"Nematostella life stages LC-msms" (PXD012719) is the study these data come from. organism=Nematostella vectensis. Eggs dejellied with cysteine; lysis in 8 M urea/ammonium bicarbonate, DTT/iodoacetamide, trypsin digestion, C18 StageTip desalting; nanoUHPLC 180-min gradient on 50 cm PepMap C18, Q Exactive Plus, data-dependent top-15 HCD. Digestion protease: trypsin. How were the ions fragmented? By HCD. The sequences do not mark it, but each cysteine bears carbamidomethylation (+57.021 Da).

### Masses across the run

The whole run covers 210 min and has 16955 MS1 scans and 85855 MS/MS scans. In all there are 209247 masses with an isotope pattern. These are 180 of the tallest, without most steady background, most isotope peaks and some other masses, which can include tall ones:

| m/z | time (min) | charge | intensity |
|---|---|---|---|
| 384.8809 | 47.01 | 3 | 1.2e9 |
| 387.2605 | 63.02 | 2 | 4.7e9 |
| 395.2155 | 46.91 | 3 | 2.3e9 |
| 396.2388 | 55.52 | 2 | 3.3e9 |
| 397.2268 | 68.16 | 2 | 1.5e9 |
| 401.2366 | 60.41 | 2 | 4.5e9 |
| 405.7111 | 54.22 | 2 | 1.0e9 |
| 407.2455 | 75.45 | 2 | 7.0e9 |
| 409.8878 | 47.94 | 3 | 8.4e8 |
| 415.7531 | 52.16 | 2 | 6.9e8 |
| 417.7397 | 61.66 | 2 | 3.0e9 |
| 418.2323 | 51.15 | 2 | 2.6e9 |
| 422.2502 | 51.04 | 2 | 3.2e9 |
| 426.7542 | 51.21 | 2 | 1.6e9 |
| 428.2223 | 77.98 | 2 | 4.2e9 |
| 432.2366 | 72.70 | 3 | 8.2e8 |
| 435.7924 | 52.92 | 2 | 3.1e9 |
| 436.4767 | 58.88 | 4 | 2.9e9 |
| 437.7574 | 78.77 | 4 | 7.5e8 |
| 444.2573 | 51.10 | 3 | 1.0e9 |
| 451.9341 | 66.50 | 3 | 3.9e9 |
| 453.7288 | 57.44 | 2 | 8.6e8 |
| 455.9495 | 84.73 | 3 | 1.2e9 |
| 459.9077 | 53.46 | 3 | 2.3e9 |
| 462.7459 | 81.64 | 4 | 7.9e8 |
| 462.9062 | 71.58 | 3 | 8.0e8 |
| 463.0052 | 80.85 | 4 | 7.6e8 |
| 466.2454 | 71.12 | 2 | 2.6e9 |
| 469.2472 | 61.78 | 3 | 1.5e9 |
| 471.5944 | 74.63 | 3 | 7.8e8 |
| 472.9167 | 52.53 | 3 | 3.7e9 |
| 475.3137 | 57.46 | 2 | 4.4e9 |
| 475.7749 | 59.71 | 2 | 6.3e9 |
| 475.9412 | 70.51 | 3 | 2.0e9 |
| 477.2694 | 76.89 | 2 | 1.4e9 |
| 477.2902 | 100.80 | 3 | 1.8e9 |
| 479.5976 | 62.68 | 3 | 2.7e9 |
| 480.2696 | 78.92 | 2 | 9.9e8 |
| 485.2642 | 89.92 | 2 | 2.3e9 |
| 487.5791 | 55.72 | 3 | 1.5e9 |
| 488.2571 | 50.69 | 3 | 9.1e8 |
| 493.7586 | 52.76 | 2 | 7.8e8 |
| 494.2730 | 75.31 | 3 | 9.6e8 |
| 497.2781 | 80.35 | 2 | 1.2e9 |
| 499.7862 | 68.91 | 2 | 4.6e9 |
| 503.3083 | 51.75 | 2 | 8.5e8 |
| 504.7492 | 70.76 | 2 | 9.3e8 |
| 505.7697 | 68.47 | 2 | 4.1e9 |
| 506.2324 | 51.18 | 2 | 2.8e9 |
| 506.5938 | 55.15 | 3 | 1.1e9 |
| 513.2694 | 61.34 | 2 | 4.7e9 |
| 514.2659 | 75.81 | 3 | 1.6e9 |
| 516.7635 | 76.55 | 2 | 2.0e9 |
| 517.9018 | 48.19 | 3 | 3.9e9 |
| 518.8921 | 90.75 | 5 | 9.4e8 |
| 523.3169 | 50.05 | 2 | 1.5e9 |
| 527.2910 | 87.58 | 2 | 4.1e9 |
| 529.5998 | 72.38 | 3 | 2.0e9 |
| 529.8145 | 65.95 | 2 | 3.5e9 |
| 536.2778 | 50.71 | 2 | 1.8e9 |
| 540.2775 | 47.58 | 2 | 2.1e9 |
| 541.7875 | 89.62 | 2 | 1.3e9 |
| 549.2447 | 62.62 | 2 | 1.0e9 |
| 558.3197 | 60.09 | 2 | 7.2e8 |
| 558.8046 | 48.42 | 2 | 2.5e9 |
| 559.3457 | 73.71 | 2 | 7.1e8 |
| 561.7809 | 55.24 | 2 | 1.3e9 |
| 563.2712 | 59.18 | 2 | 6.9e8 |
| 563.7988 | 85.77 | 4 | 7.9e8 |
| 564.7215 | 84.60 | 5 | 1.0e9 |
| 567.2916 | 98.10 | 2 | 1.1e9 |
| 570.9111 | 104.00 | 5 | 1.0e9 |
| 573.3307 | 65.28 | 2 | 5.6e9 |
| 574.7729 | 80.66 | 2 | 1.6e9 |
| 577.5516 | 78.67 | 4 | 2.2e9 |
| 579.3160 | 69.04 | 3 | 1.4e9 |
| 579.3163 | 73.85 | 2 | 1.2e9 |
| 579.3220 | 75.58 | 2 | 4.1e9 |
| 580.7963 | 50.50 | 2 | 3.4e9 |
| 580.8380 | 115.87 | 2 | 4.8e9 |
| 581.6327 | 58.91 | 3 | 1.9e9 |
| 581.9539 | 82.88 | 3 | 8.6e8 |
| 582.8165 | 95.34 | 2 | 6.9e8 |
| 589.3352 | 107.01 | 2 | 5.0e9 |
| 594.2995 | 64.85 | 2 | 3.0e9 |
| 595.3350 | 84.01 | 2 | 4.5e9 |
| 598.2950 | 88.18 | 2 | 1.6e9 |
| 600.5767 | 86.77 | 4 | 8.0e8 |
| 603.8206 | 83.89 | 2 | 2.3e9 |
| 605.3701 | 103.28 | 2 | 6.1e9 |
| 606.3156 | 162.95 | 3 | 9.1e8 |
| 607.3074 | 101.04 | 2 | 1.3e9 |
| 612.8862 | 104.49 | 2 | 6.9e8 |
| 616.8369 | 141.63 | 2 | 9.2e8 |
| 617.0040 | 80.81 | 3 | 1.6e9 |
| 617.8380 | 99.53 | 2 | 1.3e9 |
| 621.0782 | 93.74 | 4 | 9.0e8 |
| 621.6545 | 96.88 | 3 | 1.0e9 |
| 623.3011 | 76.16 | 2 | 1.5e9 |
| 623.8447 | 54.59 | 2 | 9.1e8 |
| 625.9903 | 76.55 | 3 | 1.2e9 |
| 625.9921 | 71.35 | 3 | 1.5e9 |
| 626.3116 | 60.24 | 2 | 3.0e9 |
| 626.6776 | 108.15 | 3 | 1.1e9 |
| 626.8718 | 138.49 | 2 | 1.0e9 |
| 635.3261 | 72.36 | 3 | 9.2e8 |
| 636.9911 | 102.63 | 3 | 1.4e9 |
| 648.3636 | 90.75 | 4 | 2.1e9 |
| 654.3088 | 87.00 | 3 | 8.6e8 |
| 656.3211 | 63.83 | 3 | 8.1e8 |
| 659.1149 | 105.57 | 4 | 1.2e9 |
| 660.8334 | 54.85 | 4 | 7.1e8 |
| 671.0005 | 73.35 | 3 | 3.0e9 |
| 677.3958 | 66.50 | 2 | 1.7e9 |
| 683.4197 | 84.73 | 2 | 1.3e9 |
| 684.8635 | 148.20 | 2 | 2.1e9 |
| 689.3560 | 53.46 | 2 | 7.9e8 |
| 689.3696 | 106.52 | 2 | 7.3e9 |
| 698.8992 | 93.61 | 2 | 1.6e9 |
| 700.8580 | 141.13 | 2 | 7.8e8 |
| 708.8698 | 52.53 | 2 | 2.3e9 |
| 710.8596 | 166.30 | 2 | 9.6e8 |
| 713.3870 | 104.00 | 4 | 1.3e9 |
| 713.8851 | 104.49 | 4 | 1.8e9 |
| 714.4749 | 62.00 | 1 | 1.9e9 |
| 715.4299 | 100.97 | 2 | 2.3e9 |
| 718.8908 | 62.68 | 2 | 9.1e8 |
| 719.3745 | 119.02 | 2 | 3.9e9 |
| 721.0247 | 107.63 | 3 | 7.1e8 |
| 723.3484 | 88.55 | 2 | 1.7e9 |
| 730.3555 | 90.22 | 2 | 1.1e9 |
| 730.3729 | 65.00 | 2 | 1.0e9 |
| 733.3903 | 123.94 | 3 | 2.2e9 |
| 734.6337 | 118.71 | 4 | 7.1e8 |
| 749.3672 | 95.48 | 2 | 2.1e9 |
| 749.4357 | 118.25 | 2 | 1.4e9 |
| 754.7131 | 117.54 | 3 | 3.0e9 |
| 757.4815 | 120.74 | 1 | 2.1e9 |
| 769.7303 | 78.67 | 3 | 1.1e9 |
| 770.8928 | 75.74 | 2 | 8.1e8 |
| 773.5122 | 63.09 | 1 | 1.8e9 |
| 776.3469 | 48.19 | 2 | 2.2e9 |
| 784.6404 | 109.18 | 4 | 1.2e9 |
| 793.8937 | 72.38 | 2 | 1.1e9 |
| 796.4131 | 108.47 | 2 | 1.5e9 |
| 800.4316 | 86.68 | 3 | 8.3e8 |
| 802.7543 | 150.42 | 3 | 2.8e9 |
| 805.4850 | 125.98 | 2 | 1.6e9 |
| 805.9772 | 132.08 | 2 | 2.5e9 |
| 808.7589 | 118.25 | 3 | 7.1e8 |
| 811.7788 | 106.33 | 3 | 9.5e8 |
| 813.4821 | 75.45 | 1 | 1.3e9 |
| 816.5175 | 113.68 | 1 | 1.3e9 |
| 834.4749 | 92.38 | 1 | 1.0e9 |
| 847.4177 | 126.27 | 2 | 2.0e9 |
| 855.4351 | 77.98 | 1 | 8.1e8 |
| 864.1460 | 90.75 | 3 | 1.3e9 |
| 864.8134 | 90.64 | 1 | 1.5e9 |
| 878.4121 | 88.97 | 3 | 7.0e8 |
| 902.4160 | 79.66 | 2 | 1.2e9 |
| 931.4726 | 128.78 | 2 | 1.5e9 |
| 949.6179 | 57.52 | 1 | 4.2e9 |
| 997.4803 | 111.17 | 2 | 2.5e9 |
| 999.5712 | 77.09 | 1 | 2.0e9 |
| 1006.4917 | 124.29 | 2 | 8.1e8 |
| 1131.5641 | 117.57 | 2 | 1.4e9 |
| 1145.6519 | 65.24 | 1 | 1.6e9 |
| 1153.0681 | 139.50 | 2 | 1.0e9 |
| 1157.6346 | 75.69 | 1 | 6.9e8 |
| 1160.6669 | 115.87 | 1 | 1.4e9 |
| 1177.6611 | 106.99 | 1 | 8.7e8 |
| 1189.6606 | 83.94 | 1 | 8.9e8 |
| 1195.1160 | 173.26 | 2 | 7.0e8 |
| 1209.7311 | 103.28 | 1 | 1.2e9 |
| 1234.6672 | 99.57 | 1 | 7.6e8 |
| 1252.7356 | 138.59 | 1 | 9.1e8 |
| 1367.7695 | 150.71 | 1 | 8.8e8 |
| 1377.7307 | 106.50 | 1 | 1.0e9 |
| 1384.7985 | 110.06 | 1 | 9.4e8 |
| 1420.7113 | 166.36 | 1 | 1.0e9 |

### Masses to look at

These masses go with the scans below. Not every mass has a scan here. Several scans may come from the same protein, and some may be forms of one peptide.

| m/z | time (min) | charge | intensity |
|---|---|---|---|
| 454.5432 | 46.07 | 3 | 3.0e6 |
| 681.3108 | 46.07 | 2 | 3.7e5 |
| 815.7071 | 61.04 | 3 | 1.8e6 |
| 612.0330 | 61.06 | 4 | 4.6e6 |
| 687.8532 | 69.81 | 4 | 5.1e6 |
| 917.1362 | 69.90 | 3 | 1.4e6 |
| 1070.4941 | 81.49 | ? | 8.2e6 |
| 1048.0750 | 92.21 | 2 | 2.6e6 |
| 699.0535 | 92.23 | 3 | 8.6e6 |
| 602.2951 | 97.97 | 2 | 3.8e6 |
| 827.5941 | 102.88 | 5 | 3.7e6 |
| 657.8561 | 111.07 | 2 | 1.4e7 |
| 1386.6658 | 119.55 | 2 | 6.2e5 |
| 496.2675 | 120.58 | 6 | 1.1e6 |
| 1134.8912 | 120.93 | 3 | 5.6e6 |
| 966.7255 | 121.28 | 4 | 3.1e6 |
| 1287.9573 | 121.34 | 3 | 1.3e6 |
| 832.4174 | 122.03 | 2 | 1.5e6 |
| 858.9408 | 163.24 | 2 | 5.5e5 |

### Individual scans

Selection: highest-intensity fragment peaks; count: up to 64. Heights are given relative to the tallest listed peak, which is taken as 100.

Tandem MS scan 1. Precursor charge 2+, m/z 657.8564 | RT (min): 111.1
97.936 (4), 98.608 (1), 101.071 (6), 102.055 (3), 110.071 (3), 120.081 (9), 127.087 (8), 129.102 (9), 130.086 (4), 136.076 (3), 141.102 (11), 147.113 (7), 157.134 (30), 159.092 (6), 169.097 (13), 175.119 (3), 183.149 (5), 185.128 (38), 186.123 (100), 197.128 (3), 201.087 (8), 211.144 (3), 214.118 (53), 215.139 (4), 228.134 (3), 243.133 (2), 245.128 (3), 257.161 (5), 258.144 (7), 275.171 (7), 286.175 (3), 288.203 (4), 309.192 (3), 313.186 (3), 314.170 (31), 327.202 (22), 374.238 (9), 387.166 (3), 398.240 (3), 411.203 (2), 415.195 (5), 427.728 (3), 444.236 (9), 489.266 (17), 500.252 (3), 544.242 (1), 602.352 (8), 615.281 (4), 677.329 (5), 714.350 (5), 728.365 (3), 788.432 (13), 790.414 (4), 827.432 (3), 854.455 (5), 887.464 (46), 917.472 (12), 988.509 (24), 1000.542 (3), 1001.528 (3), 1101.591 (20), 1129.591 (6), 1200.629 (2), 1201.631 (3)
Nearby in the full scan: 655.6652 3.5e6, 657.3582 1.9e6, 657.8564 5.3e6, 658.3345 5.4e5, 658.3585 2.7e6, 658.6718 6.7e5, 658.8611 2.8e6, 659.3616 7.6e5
Peptide candidates:
- NVLAEWLDVQK | near certain, 99%
From: 2,3-bisphosphoglycerate-independent phosphoglycerate mutase (NEMVEDRAFT_v1g183697, A7RZB7)
Identified fragments: 101.071: immonium Q | 102.055: immonium E | 129.102: y1-H2O | 130.086: y1-NH3 | 147.113: y1 | 157.134: internal-LA-CO | 159.092: immonium W | 185.128: internal-LA | 186.123: a2 | 201.087: internal-AE | 214.118: b2 | 228.134: internal-VQ | 257.161: y2-H2O | 258.144: y2-NH3 | 275.171: y2 | 309.192: b3-H2O | 314.170: internal-LAE | 327.202: b3 | 374.238: y3 | 387.166: internal-AEW | 398.240: b4 | 415.195: internal-WLD | 489.266: y4 | 500.252: internal-LAEW | 544.242: internal-EWLD | 602.352: y5 | 788.432: y6 | 917.472: y7 | 988.509: y8 | 1101.591: y9

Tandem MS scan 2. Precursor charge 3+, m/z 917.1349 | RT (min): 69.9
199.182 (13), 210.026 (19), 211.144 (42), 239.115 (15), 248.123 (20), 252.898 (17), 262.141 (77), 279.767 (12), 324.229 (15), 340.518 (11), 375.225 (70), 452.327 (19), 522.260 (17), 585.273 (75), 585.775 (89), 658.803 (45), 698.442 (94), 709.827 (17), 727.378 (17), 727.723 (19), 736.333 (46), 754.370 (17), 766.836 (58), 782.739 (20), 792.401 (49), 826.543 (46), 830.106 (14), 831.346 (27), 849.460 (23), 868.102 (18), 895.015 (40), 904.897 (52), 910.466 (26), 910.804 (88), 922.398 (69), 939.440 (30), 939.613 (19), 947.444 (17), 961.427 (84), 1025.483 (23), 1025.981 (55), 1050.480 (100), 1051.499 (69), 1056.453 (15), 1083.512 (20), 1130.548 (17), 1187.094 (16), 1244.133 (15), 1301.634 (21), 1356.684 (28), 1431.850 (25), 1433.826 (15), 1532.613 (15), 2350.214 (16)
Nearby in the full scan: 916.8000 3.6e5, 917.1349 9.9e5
Peptide candidates:
- SRYEAEGEKHETDEFLKPIIIDK with an M+2 precursor | near certain, 99%
From: 2,3-bisphosphoglycerate-independent phosphoglycerate mutase (NEMVEDRAFT_v1g183697, A7RZB7)
Identified fragments: 211.144: internal-PI | 262.141: y2 | 324.229: internal-PII | 375.225: y3 | 452.327: internal-LKPI | 585.273: b10-H2O++ | 585.775: b10-H2O++ isotope | 658.803: b11++ | 698.442: y6 | 736.333: b6 | 766.836: b13++ | 826.543: y7 | 831.346: b14++ | 849.460: y14++ | 904.897: b15++ | 910.466: prec-H2O+++ | 910.804: prec-NH3+++ | 922.398: b8 | 939.613: y8 | 961.427: b16++ | 1025.483: b17++ | 1025.981: b17++ isotope | 1050.480: b9 | 1130.548: b19++ | 1187.094: b20++ | 1244.133: y21-NH3++

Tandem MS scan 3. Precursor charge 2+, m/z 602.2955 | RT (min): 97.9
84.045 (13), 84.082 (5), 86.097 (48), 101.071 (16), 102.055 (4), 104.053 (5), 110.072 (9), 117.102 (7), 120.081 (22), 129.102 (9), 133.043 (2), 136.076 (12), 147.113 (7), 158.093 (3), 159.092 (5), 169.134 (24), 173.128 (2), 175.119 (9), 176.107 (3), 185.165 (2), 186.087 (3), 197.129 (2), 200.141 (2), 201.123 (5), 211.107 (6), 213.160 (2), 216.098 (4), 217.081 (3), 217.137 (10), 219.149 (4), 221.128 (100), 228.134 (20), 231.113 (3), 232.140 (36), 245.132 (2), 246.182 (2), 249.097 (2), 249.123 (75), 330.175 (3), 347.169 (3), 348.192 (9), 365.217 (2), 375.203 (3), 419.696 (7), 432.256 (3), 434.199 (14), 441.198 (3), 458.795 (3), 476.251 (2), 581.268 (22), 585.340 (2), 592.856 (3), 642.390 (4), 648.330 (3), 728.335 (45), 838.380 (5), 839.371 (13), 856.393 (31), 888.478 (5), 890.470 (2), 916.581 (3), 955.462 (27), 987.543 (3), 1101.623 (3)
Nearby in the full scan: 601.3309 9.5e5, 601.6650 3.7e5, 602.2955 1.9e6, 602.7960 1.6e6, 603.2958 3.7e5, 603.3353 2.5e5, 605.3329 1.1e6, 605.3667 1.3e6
Peptide candidates:
- TFVQFFSDGR | near certain, 99%
From: 2,3-bisphosphoglycerate-independent phosphoglycerate mutase (NEMVEDRAFT_v1g183697, A7RZB7)
Identified fragments: 84.045: immonium Q-NH3 | 101.071: immonium Q | 120.081: immonium F | 158.093: y1-NH3 | 175.119: y1 | 200.141: internal-VQ-CO | 221.128: a2 | 228.134: internal-VQ | 231.113: b2-H2O | 232.140: y2 | 249.123: b2 | 347.169: y3 | 348.192: b3 | 375.203: internal-FVQ | 419.696: y7-H2O++ | 434.199: y4 | 476.251: b4 | 581.268: y5 | 728.335: y6 | 838.380: y7-H2O | 839.371: y7-NH3 | 856.393: y7 | 955.462: y8

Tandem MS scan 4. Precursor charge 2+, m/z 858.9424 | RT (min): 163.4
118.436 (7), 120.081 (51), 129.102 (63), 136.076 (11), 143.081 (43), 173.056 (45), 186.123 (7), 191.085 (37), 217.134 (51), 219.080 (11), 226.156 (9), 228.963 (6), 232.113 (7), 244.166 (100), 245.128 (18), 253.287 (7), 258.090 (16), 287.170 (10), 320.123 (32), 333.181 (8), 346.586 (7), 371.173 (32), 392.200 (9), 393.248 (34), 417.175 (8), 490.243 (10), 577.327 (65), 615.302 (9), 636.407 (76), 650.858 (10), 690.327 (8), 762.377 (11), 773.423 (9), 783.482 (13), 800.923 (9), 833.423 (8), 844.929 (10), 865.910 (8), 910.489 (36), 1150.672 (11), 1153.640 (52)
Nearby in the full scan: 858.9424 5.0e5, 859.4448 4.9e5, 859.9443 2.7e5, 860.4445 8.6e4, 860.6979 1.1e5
Peptide candidates:
- [Carbamyl]-EFPFPCLFPPVVPK | very likely, 90%
From: 2,3-bisphosphoglycerate-independent phosphoglycerate mutase (NEMVEDRAFT_v1g183697, A7RZB7)
Identified fragments: 120.081: immonium F | 129.102: y1-H2O | 173.056: b1 | 217.134: internal-FP-CO | 226.156: y2-H2O | 244.166: y2 | 245.128: internal-FP | 258.090: internal-PC | 320.123: b2 | 371.173: internal-PCL | 393.248: internal-PPVV | 417.175: b3 | 577.327: y10++ | 636.407: y6 | 650.858: y11++ | 783.482: y7 | 1153.640: y10

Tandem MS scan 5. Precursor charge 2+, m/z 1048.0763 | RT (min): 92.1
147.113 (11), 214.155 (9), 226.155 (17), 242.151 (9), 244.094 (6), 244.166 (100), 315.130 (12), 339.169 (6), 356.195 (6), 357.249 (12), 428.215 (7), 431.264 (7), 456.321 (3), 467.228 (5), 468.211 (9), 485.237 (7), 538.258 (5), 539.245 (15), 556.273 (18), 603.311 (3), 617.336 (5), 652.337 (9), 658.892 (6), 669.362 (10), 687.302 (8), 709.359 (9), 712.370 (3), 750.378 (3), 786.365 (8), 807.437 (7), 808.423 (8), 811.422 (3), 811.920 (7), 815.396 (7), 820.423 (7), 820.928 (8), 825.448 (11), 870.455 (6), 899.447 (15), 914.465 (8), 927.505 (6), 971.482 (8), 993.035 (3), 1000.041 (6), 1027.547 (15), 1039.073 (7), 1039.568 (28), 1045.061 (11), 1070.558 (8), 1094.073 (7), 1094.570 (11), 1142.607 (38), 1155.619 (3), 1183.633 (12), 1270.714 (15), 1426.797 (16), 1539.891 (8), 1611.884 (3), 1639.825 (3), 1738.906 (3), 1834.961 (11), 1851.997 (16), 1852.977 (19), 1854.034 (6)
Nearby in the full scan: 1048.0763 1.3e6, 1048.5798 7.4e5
Peptide candidates:
- QINEAIGVKPPFETDVIPK | near certain, 99%
From: 2,3-bisphosphoglycerate-independent phosphoglycerate mutase (NEMVEDRAFT_v1g183697, A7RZB7)
Identified fragments: 147.113: y1 | 214.155: a2 | 226.155: y2-H2O | 242.151: b2 | 244.094: internal-NE | 244.166: y2 | 315.130: internal-NEA | 339.169: b3-NH3 | 356.195: b3 | 357.249: y3 | 428.215: internal-INEA | 456.321: y4 | 467.228: b4-H2O | 468.211: b4-NH3 | 485.237: b4 | 538.258: b5-H2O | 539.245: b5-NH3 | 556.273: b5 | 652.337: b6-NH3 | 669.362: b6 | 687.302: internal-PPFETD | 709.359: b7-NH3 | 807.437: b8-H2O | 808.423: b8-NH3 | 811.422: b15-H2O++ | 811.920: b15-NH3++ | 820.423: b15++ | 820.928: b15++ isotope | 825.448: b8 | 927.505: y17++ | 1027.547: y9-H2O | 1039.073: prec-H2O++ | 1039.568: prec-NH3++ | 1142.607: y10 | 1270.714: y11 | 1426.797: y13 | 1539.891: y14 | 1639.825: b15 | 1738.906: b16 | 1834.961: b17-NH3 | 1851.997: b17

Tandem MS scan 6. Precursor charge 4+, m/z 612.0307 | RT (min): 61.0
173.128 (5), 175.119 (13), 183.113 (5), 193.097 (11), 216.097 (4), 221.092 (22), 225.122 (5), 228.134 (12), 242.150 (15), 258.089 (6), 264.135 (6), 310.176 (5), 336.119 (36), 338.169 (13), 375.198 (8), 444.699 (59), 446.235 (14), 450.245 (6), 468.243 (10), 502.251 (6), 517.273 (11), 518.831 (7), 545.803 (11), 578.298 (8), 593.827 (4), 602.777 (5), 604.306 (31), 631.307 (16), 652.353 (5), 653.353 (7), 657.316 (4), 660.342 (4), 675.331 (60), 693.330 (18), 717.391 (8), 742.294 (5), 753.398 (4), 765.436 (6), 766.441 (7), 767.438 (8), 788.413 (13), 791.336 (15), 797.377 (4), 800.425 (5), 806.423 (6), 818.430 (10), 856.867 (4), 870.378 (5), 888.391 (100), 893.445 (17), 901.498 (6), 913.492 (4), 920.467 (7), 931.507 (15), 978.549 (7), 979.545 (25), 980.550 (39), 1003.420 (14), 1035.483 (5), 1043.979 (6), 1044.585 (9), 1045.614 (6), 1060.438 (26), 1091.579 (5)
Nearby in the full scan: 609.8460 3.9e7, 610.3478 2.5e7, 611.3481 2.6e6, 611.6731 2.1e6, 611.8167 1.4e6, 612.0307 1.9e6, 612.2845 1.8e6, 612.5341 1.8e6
Peptide candidates:
- INMTSEGHTFHENETLSAAAER | very likely, 90%
From: 2,3-bisphosphoglycerate-independent phosphoglycerate mutase (NEMVEDRAFT_v1g183697, A7RZB7)
Identified fragments: 175.119: y1 | 228.134: b2 | 375.198: y3 | 446.235: y4 | 517.273: y5 | 604.306: y6 | 717.391: y7 | 800.425: y8-H2O | 818.430: y8 | 870.378: b8 | 1043.979: y19++

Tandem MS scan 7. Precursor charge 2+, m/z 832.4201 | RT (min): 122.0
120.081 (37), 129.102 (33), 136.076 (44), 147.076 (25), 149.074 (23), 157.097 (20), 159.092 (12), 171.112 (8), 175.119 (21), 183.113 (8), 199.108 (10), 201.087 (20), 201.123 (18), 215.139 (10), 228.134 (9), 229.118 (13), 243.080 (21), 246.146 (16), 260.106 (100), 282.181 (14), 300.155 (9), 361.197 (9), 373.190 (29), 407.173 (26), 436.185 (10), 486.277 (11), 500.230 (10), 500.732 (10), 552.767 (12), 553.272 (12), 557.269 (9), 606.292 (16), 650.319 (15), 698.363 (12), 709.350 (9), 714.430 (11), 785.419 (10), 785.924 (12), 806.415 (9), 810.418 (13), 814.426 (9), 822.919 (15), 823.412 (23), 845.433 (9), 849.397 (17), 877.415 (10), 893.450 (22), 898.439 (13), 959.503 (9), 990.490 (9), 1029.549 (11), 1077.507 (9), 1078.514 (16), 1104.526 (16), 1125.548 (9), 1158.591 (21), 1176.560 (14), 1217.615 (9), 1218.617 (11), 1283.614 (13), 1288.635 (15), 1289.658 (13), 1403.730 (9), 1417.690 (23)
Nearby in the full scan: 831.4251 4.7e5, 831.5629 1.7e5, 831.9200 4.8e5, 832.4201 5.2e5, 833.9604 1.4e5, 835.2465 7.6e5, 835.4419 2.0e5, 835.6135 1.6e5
Peptide candidates:
- VCLIVIDGWGICEK with an M+2 precursor | very likely, 90%
From: 2,3-bisphosphoglycerate-independent phosphoglycerate mutase (NEMVEDRAFT_v1g183697, A7RZB7)
Identified fragments: 129.102: y1-H2O | 159.092: immonium W | 260.106: b2 | 373.190: b3 | 436.185: y3 | 486.277: b4 | 606.292: y5 | 822.919: prec-NH3++ | 849.397: y7 | 1077.507: y9 | 1078.514: y9 isotope | 1176.560: y10 | 1289.658: y11

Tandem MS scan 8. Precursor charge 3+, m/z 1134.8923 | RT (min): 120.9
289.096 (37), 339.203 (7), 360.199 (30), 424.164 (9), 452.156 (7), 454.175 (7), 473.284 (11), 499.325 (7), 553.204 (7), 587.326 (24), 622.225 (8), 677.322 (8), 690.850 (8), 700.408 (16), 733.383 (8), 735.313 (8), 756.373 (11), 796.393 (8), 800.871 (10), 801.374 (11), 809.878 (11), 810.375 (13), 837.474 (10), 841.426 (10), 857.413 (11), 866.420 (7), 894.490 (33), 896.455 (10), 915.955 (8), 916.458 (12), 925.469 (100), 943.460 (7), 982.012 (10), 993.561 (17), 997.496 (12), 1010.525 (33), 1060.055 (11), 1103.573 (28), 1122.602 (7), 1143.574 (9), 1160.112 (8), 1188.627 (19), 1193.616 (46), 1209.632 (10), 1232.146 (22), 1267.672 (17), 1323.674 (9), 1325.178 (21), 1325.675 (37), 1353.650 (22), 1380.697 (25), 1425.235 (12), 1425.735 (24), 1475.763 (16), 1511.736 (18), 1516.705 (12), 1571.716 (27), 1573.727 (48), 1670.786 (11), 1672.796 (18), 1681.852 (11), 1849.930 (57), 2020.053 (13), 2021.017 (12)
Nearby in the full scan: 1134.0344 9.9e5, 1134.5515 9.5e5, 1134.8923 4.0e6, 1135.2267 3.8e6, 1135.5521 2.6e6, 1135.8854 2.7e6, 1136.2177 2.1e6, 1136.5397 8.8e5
Peptide candidates:
- GCAYTSLDASGLSVGLPAGLMGNSEVGHLNIGAGR with an M+1 precursor | near certain, 99%
From: 2,3-bisphosphoglycerate-independent phosphoglycerate mutase (NEMVEDRAFT_v1g183697, A7RZB7)
Identified fragments: 289.096: b3 | 339.203: internal-GLPA | 360.199: y4 | 424.164: a4 | 452.156: b4 | 473.284: y5 | 553.204: b5 | 587.326: y6 | 622.225: b6-H2O | 690.850: y14++ | 700.408: y7 | 735.313: b7-H2O | 756.373: y15++ | 837.474: y8 | 841.426: y17++ | 894.490: y9 | 916.458: y19-H2O++ | 925.469: y19++ | 982.012: y20++ | 993.561: y10 | 1010.525: y21++ | 1060.055: y22++ | 1103.573: y23++ | 1122.602: y11 | 1160.112: y24++ | 1188.627: y25++ | 1209.632: y12 | 1232.146: y26++ | 1267.672: y27++ | 1323.674: y13 | 1325.178: y28++ | 1325.675: y28++ isotope | 1380.697: y14 | 1425.235: y30++ | 1425.735: y30++ isotope | 1475.763: y31++ | 1511.736: y15 | 1681.852: y17 | 1849.930: y19 | 2020.053: y21

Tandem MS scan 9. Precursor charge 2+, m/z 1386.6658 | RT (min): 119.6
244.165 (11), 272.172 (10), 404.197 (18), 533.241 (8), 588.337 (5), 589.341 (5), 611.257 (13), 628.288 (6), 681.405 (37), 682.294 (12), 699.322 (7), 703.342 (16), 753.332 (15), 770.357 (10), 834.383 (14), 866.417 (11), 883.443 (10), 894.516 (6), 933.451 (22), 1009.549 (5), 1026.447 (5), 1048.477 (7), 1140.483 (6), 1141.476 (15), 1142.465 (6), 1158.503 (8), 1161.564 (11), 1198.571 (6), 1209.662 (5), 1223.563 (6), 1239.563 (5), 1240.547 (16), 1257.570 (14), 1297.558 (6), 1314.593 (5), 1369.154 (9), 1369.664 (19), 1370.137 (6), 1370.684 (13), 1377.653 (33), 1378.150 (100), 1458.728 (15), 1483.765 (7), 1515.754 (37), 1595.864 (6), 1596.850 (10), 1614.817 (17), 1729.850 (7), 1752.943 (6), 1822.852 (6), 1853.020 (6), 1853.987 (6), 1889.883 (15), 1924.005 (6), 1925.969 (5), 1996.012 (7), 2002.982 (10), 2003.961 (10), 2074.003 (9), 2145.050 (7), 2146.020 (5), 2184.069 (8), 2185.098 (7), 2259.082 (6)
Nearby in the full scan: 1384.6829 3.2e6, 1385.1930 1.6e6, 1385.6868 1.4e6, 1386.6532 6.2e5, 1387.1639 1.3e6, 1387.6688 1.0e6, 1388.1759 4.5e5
Peptide candidates:
- QFTHNAALCDVGPTVLDVMGLECPK | near certain, 99%
From: 2,3-bisphosphoglycerate-independent phosphoglycerate mutase (NEMVEDRAFT_v1g183697, A7RZB7)
Identified fragments: 244.165: y2 | 404.197: y3 | 533.241: y4 | 611.257: b5-NH3 | 628.288: b5 | 682.294: b6-NH3 | 699.322: b6 | 703.342: y6 | 753.332: b7-NH3 | 770.357: b7 | 834.383: y7 | 866.417: b8-NH3 | 883.443: b8 | 933.451: y8 | 1026.447: b9-NH3 | 1048.477: y9 | 1140.483: b10-H2O | 1141.476: b10-NH3 | 1158.503: b10 | 1161.564: y10 | 1198.571: y22++ | 1239.563: b11-H2O | 1240.547: b11-NH3 | 1257.570: b11 | 1297.558: b12-NH3 | 1314.593: b12 | 1377.653: prec-H2O++ | 1378.150: prec-NH3++ | 1458.728: y13 | 1515.754: y14 | 1614.817: y15 | 1729.850: y16 | 1822.852: b17-NH3 | 1889.883: y17 | 2002.982: y18 | 2074.003: y19 | 2145.050: y20 | 2259.082: y21

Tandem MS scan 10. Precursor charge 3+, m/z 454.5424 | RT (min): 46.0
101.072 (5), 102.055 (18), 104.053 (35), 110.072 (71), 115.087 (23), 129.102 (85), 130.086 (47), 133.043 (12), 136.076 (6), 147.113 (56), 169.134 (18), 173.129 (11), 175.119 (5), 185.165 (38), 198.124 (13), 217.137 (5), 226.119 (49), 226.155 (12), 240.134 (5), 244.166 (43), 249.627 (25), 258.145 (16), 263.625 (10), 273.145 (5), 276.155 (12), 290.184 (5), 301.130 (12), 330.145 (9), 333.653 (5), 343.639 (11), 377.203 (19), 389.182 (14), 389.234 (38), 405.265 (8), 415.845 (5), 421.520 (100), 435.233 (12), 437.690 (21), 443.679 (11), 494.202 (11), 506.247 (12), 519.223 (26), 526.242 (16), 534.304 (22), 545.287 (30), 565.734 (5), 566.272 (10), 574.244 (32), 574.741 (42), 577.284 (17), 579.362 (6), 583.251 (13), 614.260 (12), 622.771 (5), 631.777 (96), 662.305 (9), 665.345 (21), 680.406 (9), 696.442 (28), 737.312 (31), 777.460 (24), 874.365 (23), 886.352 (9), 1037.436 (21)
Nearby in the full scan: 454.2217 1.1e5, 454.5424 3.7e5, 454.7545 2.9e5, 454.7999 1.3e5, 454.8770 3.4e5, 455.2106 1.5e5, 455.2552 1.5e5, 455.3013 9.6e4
Peptide candidates:
- VPQYHCAETEK | near certain, 99%
From: 2,3-bisphosphoglycerate-independent phosphoglycerate mutase (NEMVEDRAFT_v1g183697, A7RZB7)
Identified fragments: 101.072: immonium Q | 102.055: immonium E | 110.072: immonium H | 129.102: y1-H2O | 130.086: y1-NH3 | 133.043: immonium C(cam) | 136.076: immonium Y | 147.113: y1 | 169.134: a2 | 198.124: internal-PQ-CO | 226.119: internal-PQ | 258.145: y2-H2O | 276.155: y2 | 301.130: internal-YH | 377.203: y3 | 389.182: internal-PQY | 421.520: y10+++ | 437.690: y7++ | 506.247: y4 | 519.223: y8++ | 526.242: internal-PQYH | 574.244: y9-H2O++ | 574.741: y9-NH3++ | 577.284: y5 | 583.251: y9++ | 622.771: y10-H2O++ | 631.777: y10++ | 737.312: y6 | 874.365: y7 | 1037.436: y8

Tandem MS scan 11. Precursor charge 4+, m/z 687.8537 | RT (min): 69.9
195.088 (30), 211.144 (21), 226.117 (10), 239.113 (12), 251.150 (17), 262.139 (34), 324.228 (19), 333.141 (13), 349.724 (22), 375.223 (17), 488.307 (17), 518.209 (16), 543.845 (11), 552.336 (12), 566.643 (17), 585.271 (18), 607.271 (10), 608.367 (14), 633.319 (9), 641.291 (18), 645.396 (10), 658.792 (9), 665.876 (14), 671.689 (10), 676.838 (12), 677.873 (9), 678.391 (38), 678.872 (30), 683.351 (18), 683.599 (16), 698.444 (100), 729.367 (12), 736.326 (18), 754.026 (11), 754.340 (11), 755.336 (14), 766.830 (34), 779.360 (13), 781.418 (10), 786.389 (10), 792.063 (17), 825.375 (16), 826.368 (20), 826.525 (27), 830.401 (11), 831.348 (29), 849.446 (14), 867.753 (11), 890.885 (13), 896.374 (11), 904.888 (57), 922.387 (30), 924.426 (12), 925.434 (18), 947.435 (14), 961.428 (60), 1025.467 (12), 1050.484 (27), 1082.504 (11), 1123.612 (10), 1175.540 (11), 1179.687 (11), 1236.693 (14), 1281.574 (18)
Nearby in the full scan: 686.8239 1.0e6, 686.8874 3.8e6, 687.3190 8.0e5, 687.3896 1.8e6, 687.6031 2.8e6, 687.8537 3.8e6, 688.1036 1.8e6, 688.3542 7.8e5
Peptide candidates:
- SRYEAEGEKHETDEFLKPIIIDK with an M+1 precursor | near certain, 99%
From: 2,3-bisphosphoglycerate-independent phosphoglycerate mutase (NEMVEDRAFT_v1g183697, A7RZB7)
Identified fragments: 211.144: internal-PI | 262.139: y2 | 324.228: internal-PII | 349.724: y6++ | 375.223: y3 | 488.307: y4 | 543.845: y9++ | 552.336: internal-PIIID | 566.643: y14+++ | 585.271: b10-H2O++ | 608.367: y10++ | 641.291: b16+++ | 658.792: b11++ | 665.876: y11++ | 683.351: prec-NH3++++ | 683.599: prec-NH3++++ isotope | 698.444: y6 | 736.326: b6 | 754.026: b19+++ | 766.830: b13++ | 826.525: y7 | 831.348: b14++ | 849.446: y14++ | 867.753: b22+++ | 896.374: b15-NH3++ | 904.888: b15++ | 922.387: b8 | 961.428: b16++ | 1025.467: b17++ | 1050.484: b9

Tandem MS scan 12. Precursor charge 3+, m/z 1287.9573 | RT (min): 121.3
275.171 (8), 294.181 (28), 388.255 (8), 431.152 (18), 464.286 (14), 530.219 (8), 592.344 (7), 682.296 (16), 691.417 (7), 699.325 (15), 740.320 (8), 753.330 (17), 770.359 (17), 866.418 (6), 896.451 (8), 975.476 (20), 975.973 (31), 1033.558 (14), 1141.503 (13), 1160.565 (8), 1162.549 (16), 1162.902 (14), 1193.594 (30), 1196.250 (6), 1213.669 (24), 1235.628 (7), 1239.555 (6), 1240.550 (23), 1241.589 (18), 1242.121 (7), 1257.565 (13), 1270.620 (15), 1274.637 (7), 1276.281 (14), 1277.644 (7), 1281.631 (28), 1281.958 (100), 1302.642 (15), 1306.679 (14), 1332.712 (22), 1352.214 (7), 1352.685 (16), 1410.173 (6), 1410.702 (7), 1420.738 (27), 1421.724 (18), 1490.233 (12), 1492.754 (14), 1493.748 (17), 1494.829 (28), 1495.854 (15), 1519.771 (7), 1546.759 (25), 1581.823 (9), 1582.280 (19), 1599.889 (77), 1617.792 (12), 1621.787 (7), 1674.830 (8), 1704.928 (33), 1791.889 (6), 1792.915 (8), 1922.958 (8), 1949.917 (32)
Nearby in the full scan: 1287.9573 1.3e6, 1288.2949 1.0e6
Peptide candidates:
- QFTHNAALCDVGPTVLDVMGLECPKEMTGTSLLQK with an M+1 precursor | very likely, 90%
From: 2,3-bisphosphoglycerate-independent phosphoglycerate mutase (NEMVEDRAFT_v1g183697, A7RZB7)
Identified fragments: 275.171: y2 | 388.255: y3 | 682.296: b6-NH3 | 699.325: b6 | 753.330: b7-NH3 | 770.359: b7 | 866.418: b8-NH3 | 896.451: y16++ | 1239.555: b11-H2O | 1240.550: b11-NH3 | 1257.565: b11 | 1281.631: prec-H2O+++ | 1281.958: prec-NH3+++ | 1302.642: y24++ | 1332.712: y12 | 1352.214: y25++ | 1492.754: y13 | 1493.748: y13 isotope | 1621.787: y14 | 1791.889: y16 | 1922.958: y17

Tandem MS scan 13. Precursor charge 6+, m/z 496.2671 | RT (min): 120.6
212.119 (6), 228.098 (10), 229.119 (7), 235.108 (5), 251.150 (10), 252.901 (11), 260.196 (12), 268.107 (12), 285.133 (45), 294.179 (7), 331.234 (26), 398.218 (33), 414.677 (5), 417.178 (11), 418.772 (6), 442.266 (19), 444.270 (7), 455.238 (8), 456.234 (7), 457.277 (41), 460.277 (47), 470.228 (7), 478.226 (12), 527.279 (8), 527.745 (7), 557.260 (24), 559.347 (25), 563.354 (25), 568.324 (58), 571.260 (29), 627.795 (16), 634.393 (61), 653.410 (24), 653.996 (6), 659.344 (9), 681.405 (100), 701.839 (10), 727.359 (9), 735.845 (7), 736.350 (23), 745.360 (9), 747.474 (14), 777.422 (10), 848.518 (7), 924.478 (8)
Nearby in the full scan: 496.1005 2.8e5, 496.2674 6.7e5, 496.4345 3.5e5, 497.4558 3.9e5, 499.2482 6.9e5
Peptide candidates:
- FHLLGLISDGGVHSHINHLFSMVEALK with an M+1 precursor | very likely, 90%
From: 2,3-bisphosphoglycerate-independent phosphoglycerate mutase (NEMVEDRAFT_v1g183697, A7RZB7)
Identified fragments: 229.119: internal-VE | 235.108: internal-FS | 251.150: internal-HL | 260.196: y2 | 285.133: b2 | 331.234: y3 | 398.218: b3 | 442.266: y4-H2O | 460.277: y4 | 559.347: y5 | 568.324: b5 | 653.410: a6 | 659.344: y18+++ | 681.405: b6 | 777.422: y7 | 924.478: y8

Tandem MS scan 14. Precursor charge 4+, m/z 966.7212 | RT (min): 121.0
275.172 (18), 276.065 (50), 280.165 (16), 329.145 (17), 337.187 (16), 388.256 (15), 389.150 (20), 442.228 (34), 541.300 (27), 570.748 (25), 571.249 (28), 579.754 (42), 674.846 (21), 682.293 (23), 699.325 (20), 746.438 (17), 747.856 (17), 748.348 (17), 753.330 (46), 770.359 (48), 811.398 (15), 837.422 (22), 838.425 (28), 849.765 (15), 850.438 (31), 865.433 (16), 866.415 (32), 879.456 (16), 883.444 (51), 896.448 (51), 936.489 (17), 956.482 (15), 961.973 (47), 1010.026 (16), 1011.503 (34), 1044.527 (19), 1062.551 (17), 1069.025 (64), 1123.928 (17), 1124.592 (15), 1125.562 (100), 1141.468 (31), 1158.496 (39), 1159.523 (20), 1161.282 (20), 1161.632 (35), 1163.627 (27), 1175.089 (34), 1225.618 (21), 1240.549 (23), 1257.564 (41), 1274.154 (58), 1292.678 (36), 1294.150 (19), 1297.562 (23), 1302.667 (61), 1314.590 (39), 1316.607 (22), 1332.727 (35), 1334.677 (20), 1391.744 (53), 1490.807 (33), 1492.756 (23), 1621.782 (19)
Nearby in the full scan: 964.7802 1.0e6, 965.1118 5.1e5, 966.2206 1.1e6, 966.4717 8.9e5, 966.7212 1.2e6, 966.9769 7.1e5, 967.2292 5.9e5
Peptide candidates:
- QFTHNAALCDVGPTVLDVMGLECPKEMTGTSLLQK with an M+3 precursor | near certain, 99%
From: 2,3-bisphosphoglycerate-independent phosphoglycerate mutase (NEMVEDRAFT_v1g183697, A7RZB7)
Identified fragments: 275.172: y2 | 276.065: internal-CD | 388.256: y3 | 389.150: internal-LCD | 442.228: b8++ | 570.748: b10-H2O++ | 571.249: b10-NH3++ | 579.754: b10++ | 682.293: b6-NH3 | 699.325: b6 | 746.438: y7 | 747.856: b14-H2O++ | 748.348: b14-NH3++ | 753.330: b7-NH3 | 770.359: b7 | 811.398: y14++ | 849.765: y23+++ | 865.433: b8-H2O | 866.415: b8-NH3 | 883.444: b8 | 896.448: y16++ | 961.973: y17++ | 1011.503: y18++ | 1069.025: y19++ | 1125.562: y20++ | 1141.468: b10-NH3 | 1158.496: b10 | 1175.089: y21++ | 1225.618: y22++ | 1240.549: b11-NH3 | 1257.564: b11 | 1274.154: y23++ | 1294.150: y24-NH3++ | 1297.562: b12-NH3 | 1302.667: y24++ | 1314.590: b12 | 1332.727: y12 | 1492.756: y13 | 1621.782: y14

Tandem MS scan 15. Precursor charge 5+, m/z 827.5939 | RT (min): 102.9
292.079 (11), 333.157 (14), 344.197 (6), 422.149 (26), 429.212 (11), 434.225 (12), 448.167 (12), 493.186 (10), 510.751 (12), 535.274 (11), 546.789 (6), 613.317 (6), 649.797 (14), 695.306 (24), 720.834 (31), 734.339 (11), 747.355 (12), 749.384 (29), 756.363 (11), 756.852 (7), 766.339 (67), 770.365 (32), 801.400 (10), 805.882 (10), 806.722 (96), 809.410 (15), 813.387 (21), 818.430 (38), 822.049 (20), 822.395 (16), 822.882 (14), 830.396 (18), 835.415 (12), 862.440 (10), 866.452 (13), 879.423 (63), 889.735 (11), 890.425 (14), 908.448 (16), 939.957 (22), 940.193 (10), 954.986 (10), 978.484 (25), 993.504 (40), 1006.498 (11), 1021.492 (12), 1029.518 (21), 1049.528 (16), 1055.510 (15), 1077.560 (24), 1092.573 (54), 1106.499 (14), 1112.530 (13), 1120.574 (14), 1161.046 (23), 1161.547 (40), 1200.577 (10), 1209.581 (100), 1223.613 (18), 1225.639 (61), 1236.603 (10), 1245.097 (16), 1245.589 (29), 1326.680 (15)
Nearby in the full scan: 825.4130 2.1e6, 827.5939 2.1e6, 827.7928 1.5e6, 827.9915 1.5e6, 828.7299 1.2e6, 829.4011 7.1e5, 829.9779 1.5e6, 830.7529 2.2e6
Peptide candidates:
- AIESGKYPFVMCNFAPPDMVGHTGKYDAAVIACTATDK with an M+1 precursor | very likely, 90%
From: 2,3-bisphosphoglycerate-independent phosphoglycerate mutase (NEMVEDRAFT_v1g183697, A7RZB7)
Identified fragments: 292.079: internal-MC | 333.157: internal-NFA | 344.197: internal-PFV | 422.149: internal-CNF | 434.225: y4 | 493.186: internal-CNFA | 535.274: y5 | 546.789: b10++ | 695.306: y6 | 749.384: b7 | 766.339: y7 | 806.722: y23+++ | 822.882: b14++ | 830.396: y24+++ | 879.423: y8 | 939.957: y18++ | 978.484: y9 | 993.504: b9 | 1049.528: y10 | 1092.573: b10 | 1112.530: y21++ | 1120.574: y11 | 1161.046: y22++ | 1161.547: y22++ isotope | 1200.577: y23-H2O++ | 1209.581: y23++ | 1223.613: b11 | 1236.603: y24-NH3++ | 1245.097: y24++ | 1245.589: y24++ isotope

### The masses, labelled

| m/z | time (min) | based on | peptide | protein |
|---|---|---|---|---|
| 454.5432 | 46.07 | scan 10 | VPQYHCAETEK | 2,3-bisphosphoglycerate-independent phosphoglycerate mutase (A7RZB7) |
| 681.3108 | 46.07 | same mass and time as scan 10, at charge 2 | VPQYHCAETEK | 2,3-bisphosphoglycerate-independent phosphoglycerate mutase (A7RZB7) |
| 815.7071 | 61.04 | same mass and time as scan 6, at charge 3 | INMTSEGHTFHENETLSAAAER | 2,3-bisphosphoglycerate-independent phosphoglycerate mutase (A7RZB7) |
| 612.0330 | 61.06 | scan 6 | INMTSEGHTFHENETLSAAAER | 2,3-bisphosphoglycerate-independent phosphoglycerate mutase (A7RZB7) |
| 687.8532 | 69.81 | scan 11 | SRYEAEGEKHETDEFLKPIIIDK with an M+1 precursor | 2,3-bisphosphoglycerate-independent phosphoglycerate mutase (A7RZB7) |
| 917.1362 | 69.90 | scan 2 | SRYEAEGEKHETDEFLKPIIIDK with an M+2 precursor | 2,3-bisphosphoglycerate-independent phosphoglycerate mutase (A7RZB7) |
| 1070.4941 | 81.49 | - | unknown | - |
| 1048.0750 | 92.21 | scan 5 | QINEAIGVKPPFETDVIPK | 2,3-bisphosphoglycerate-independent phosphoglycerate mutase (A7RZB7) |
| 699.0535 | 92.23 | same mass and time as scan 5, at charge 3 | QINEAIGVKPPFETDVIPK | 2,3-bisphosphoglycerate-independent phosphoglycerate mutase (A7RZB7) |
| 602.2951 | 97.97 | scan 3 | TFVQFFSDGR | 2,3-bisphosphoglycerate-independent phosphoglycerate mutase (A7RZB7) |
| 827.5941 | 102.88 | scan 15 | AIESGKYPFVMCNFAPPDMVGHTGKYDAAVIACTATDK with an M+1 precursor | 2,3-bisphosphoglycerate-independent phosphoglycerate mutase (A7RZB7) |
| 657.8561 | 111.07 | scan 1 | NVLAEWLDVQK | 2,3-bisphosphoglycerate-independent phosphoglycerate mutase (A7RZB7) |
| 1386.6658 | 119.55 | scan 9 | QFTHNAALCDVGPTVLDVMGLECPK | 2,3-bisphosphoglycerate-independent phosphoglycerate mutase (A7RZB7) |
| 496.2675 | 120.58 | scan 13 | FHLLGLISDGGVHSHINHLFSMVEALK with an M+1 precursor | 2,3-bisphosphoglycerate-independent phosphoglycerate mutase (A7RZB7) |
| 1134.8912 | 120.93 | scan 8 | GCAYTSLDASGLSVGLPAGLMGNSEVGHLNIGAGR with an M+1 precursor | 2,3-bisphosphoglycerate-independent phosphoglycerate mutase (A7RZB7) |
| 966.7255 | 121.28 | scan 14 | QFTHNAALCDVGPTVLDVMGLECPKEMTGTSLLQK with an M+3 precursor | 2,3-bisphosphoglycerate-independent phosphoglycerate mutase (A7RZB7) |
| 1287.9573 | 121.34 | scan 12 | QFTHNAALCDVGPTVLDVMGLECPKEMTGTSLLQK with an M+1 precursor | 2,3-bisphosphoglycerate-independent phosphoglycerate mutase (A7RZB7) |
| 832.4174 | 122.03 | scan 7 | VCLIVIDGWGICEK with an M+2 precursor | 2,3-bisphosphoglycerate-independent phosphoglycerate mutase (A7RZB7) |
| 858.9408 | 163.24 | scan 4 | [Carbamyl]-EFPFPCLFPPVVPK | 2,3-bisphosphoglycerate-independent phosphoglycerate mutase (A7RZB7) |

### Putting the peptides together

- Scans 1, 2, 3, 4, 5, 6, 7, 8, 9, 10, 11, 12, 13, 14 and 15: 13 peptides of 2,3-bisphosphoglycerate-independent phosphoglycerate mutase (NEMVEDRAFT_v1g183697, A7RZB7). These scans cover residues 8-21, 43-77, 86-107, 115-141, 148-157, 228-250, 272-290, 303-338, 388-425 and 481-515 of its 515 residues.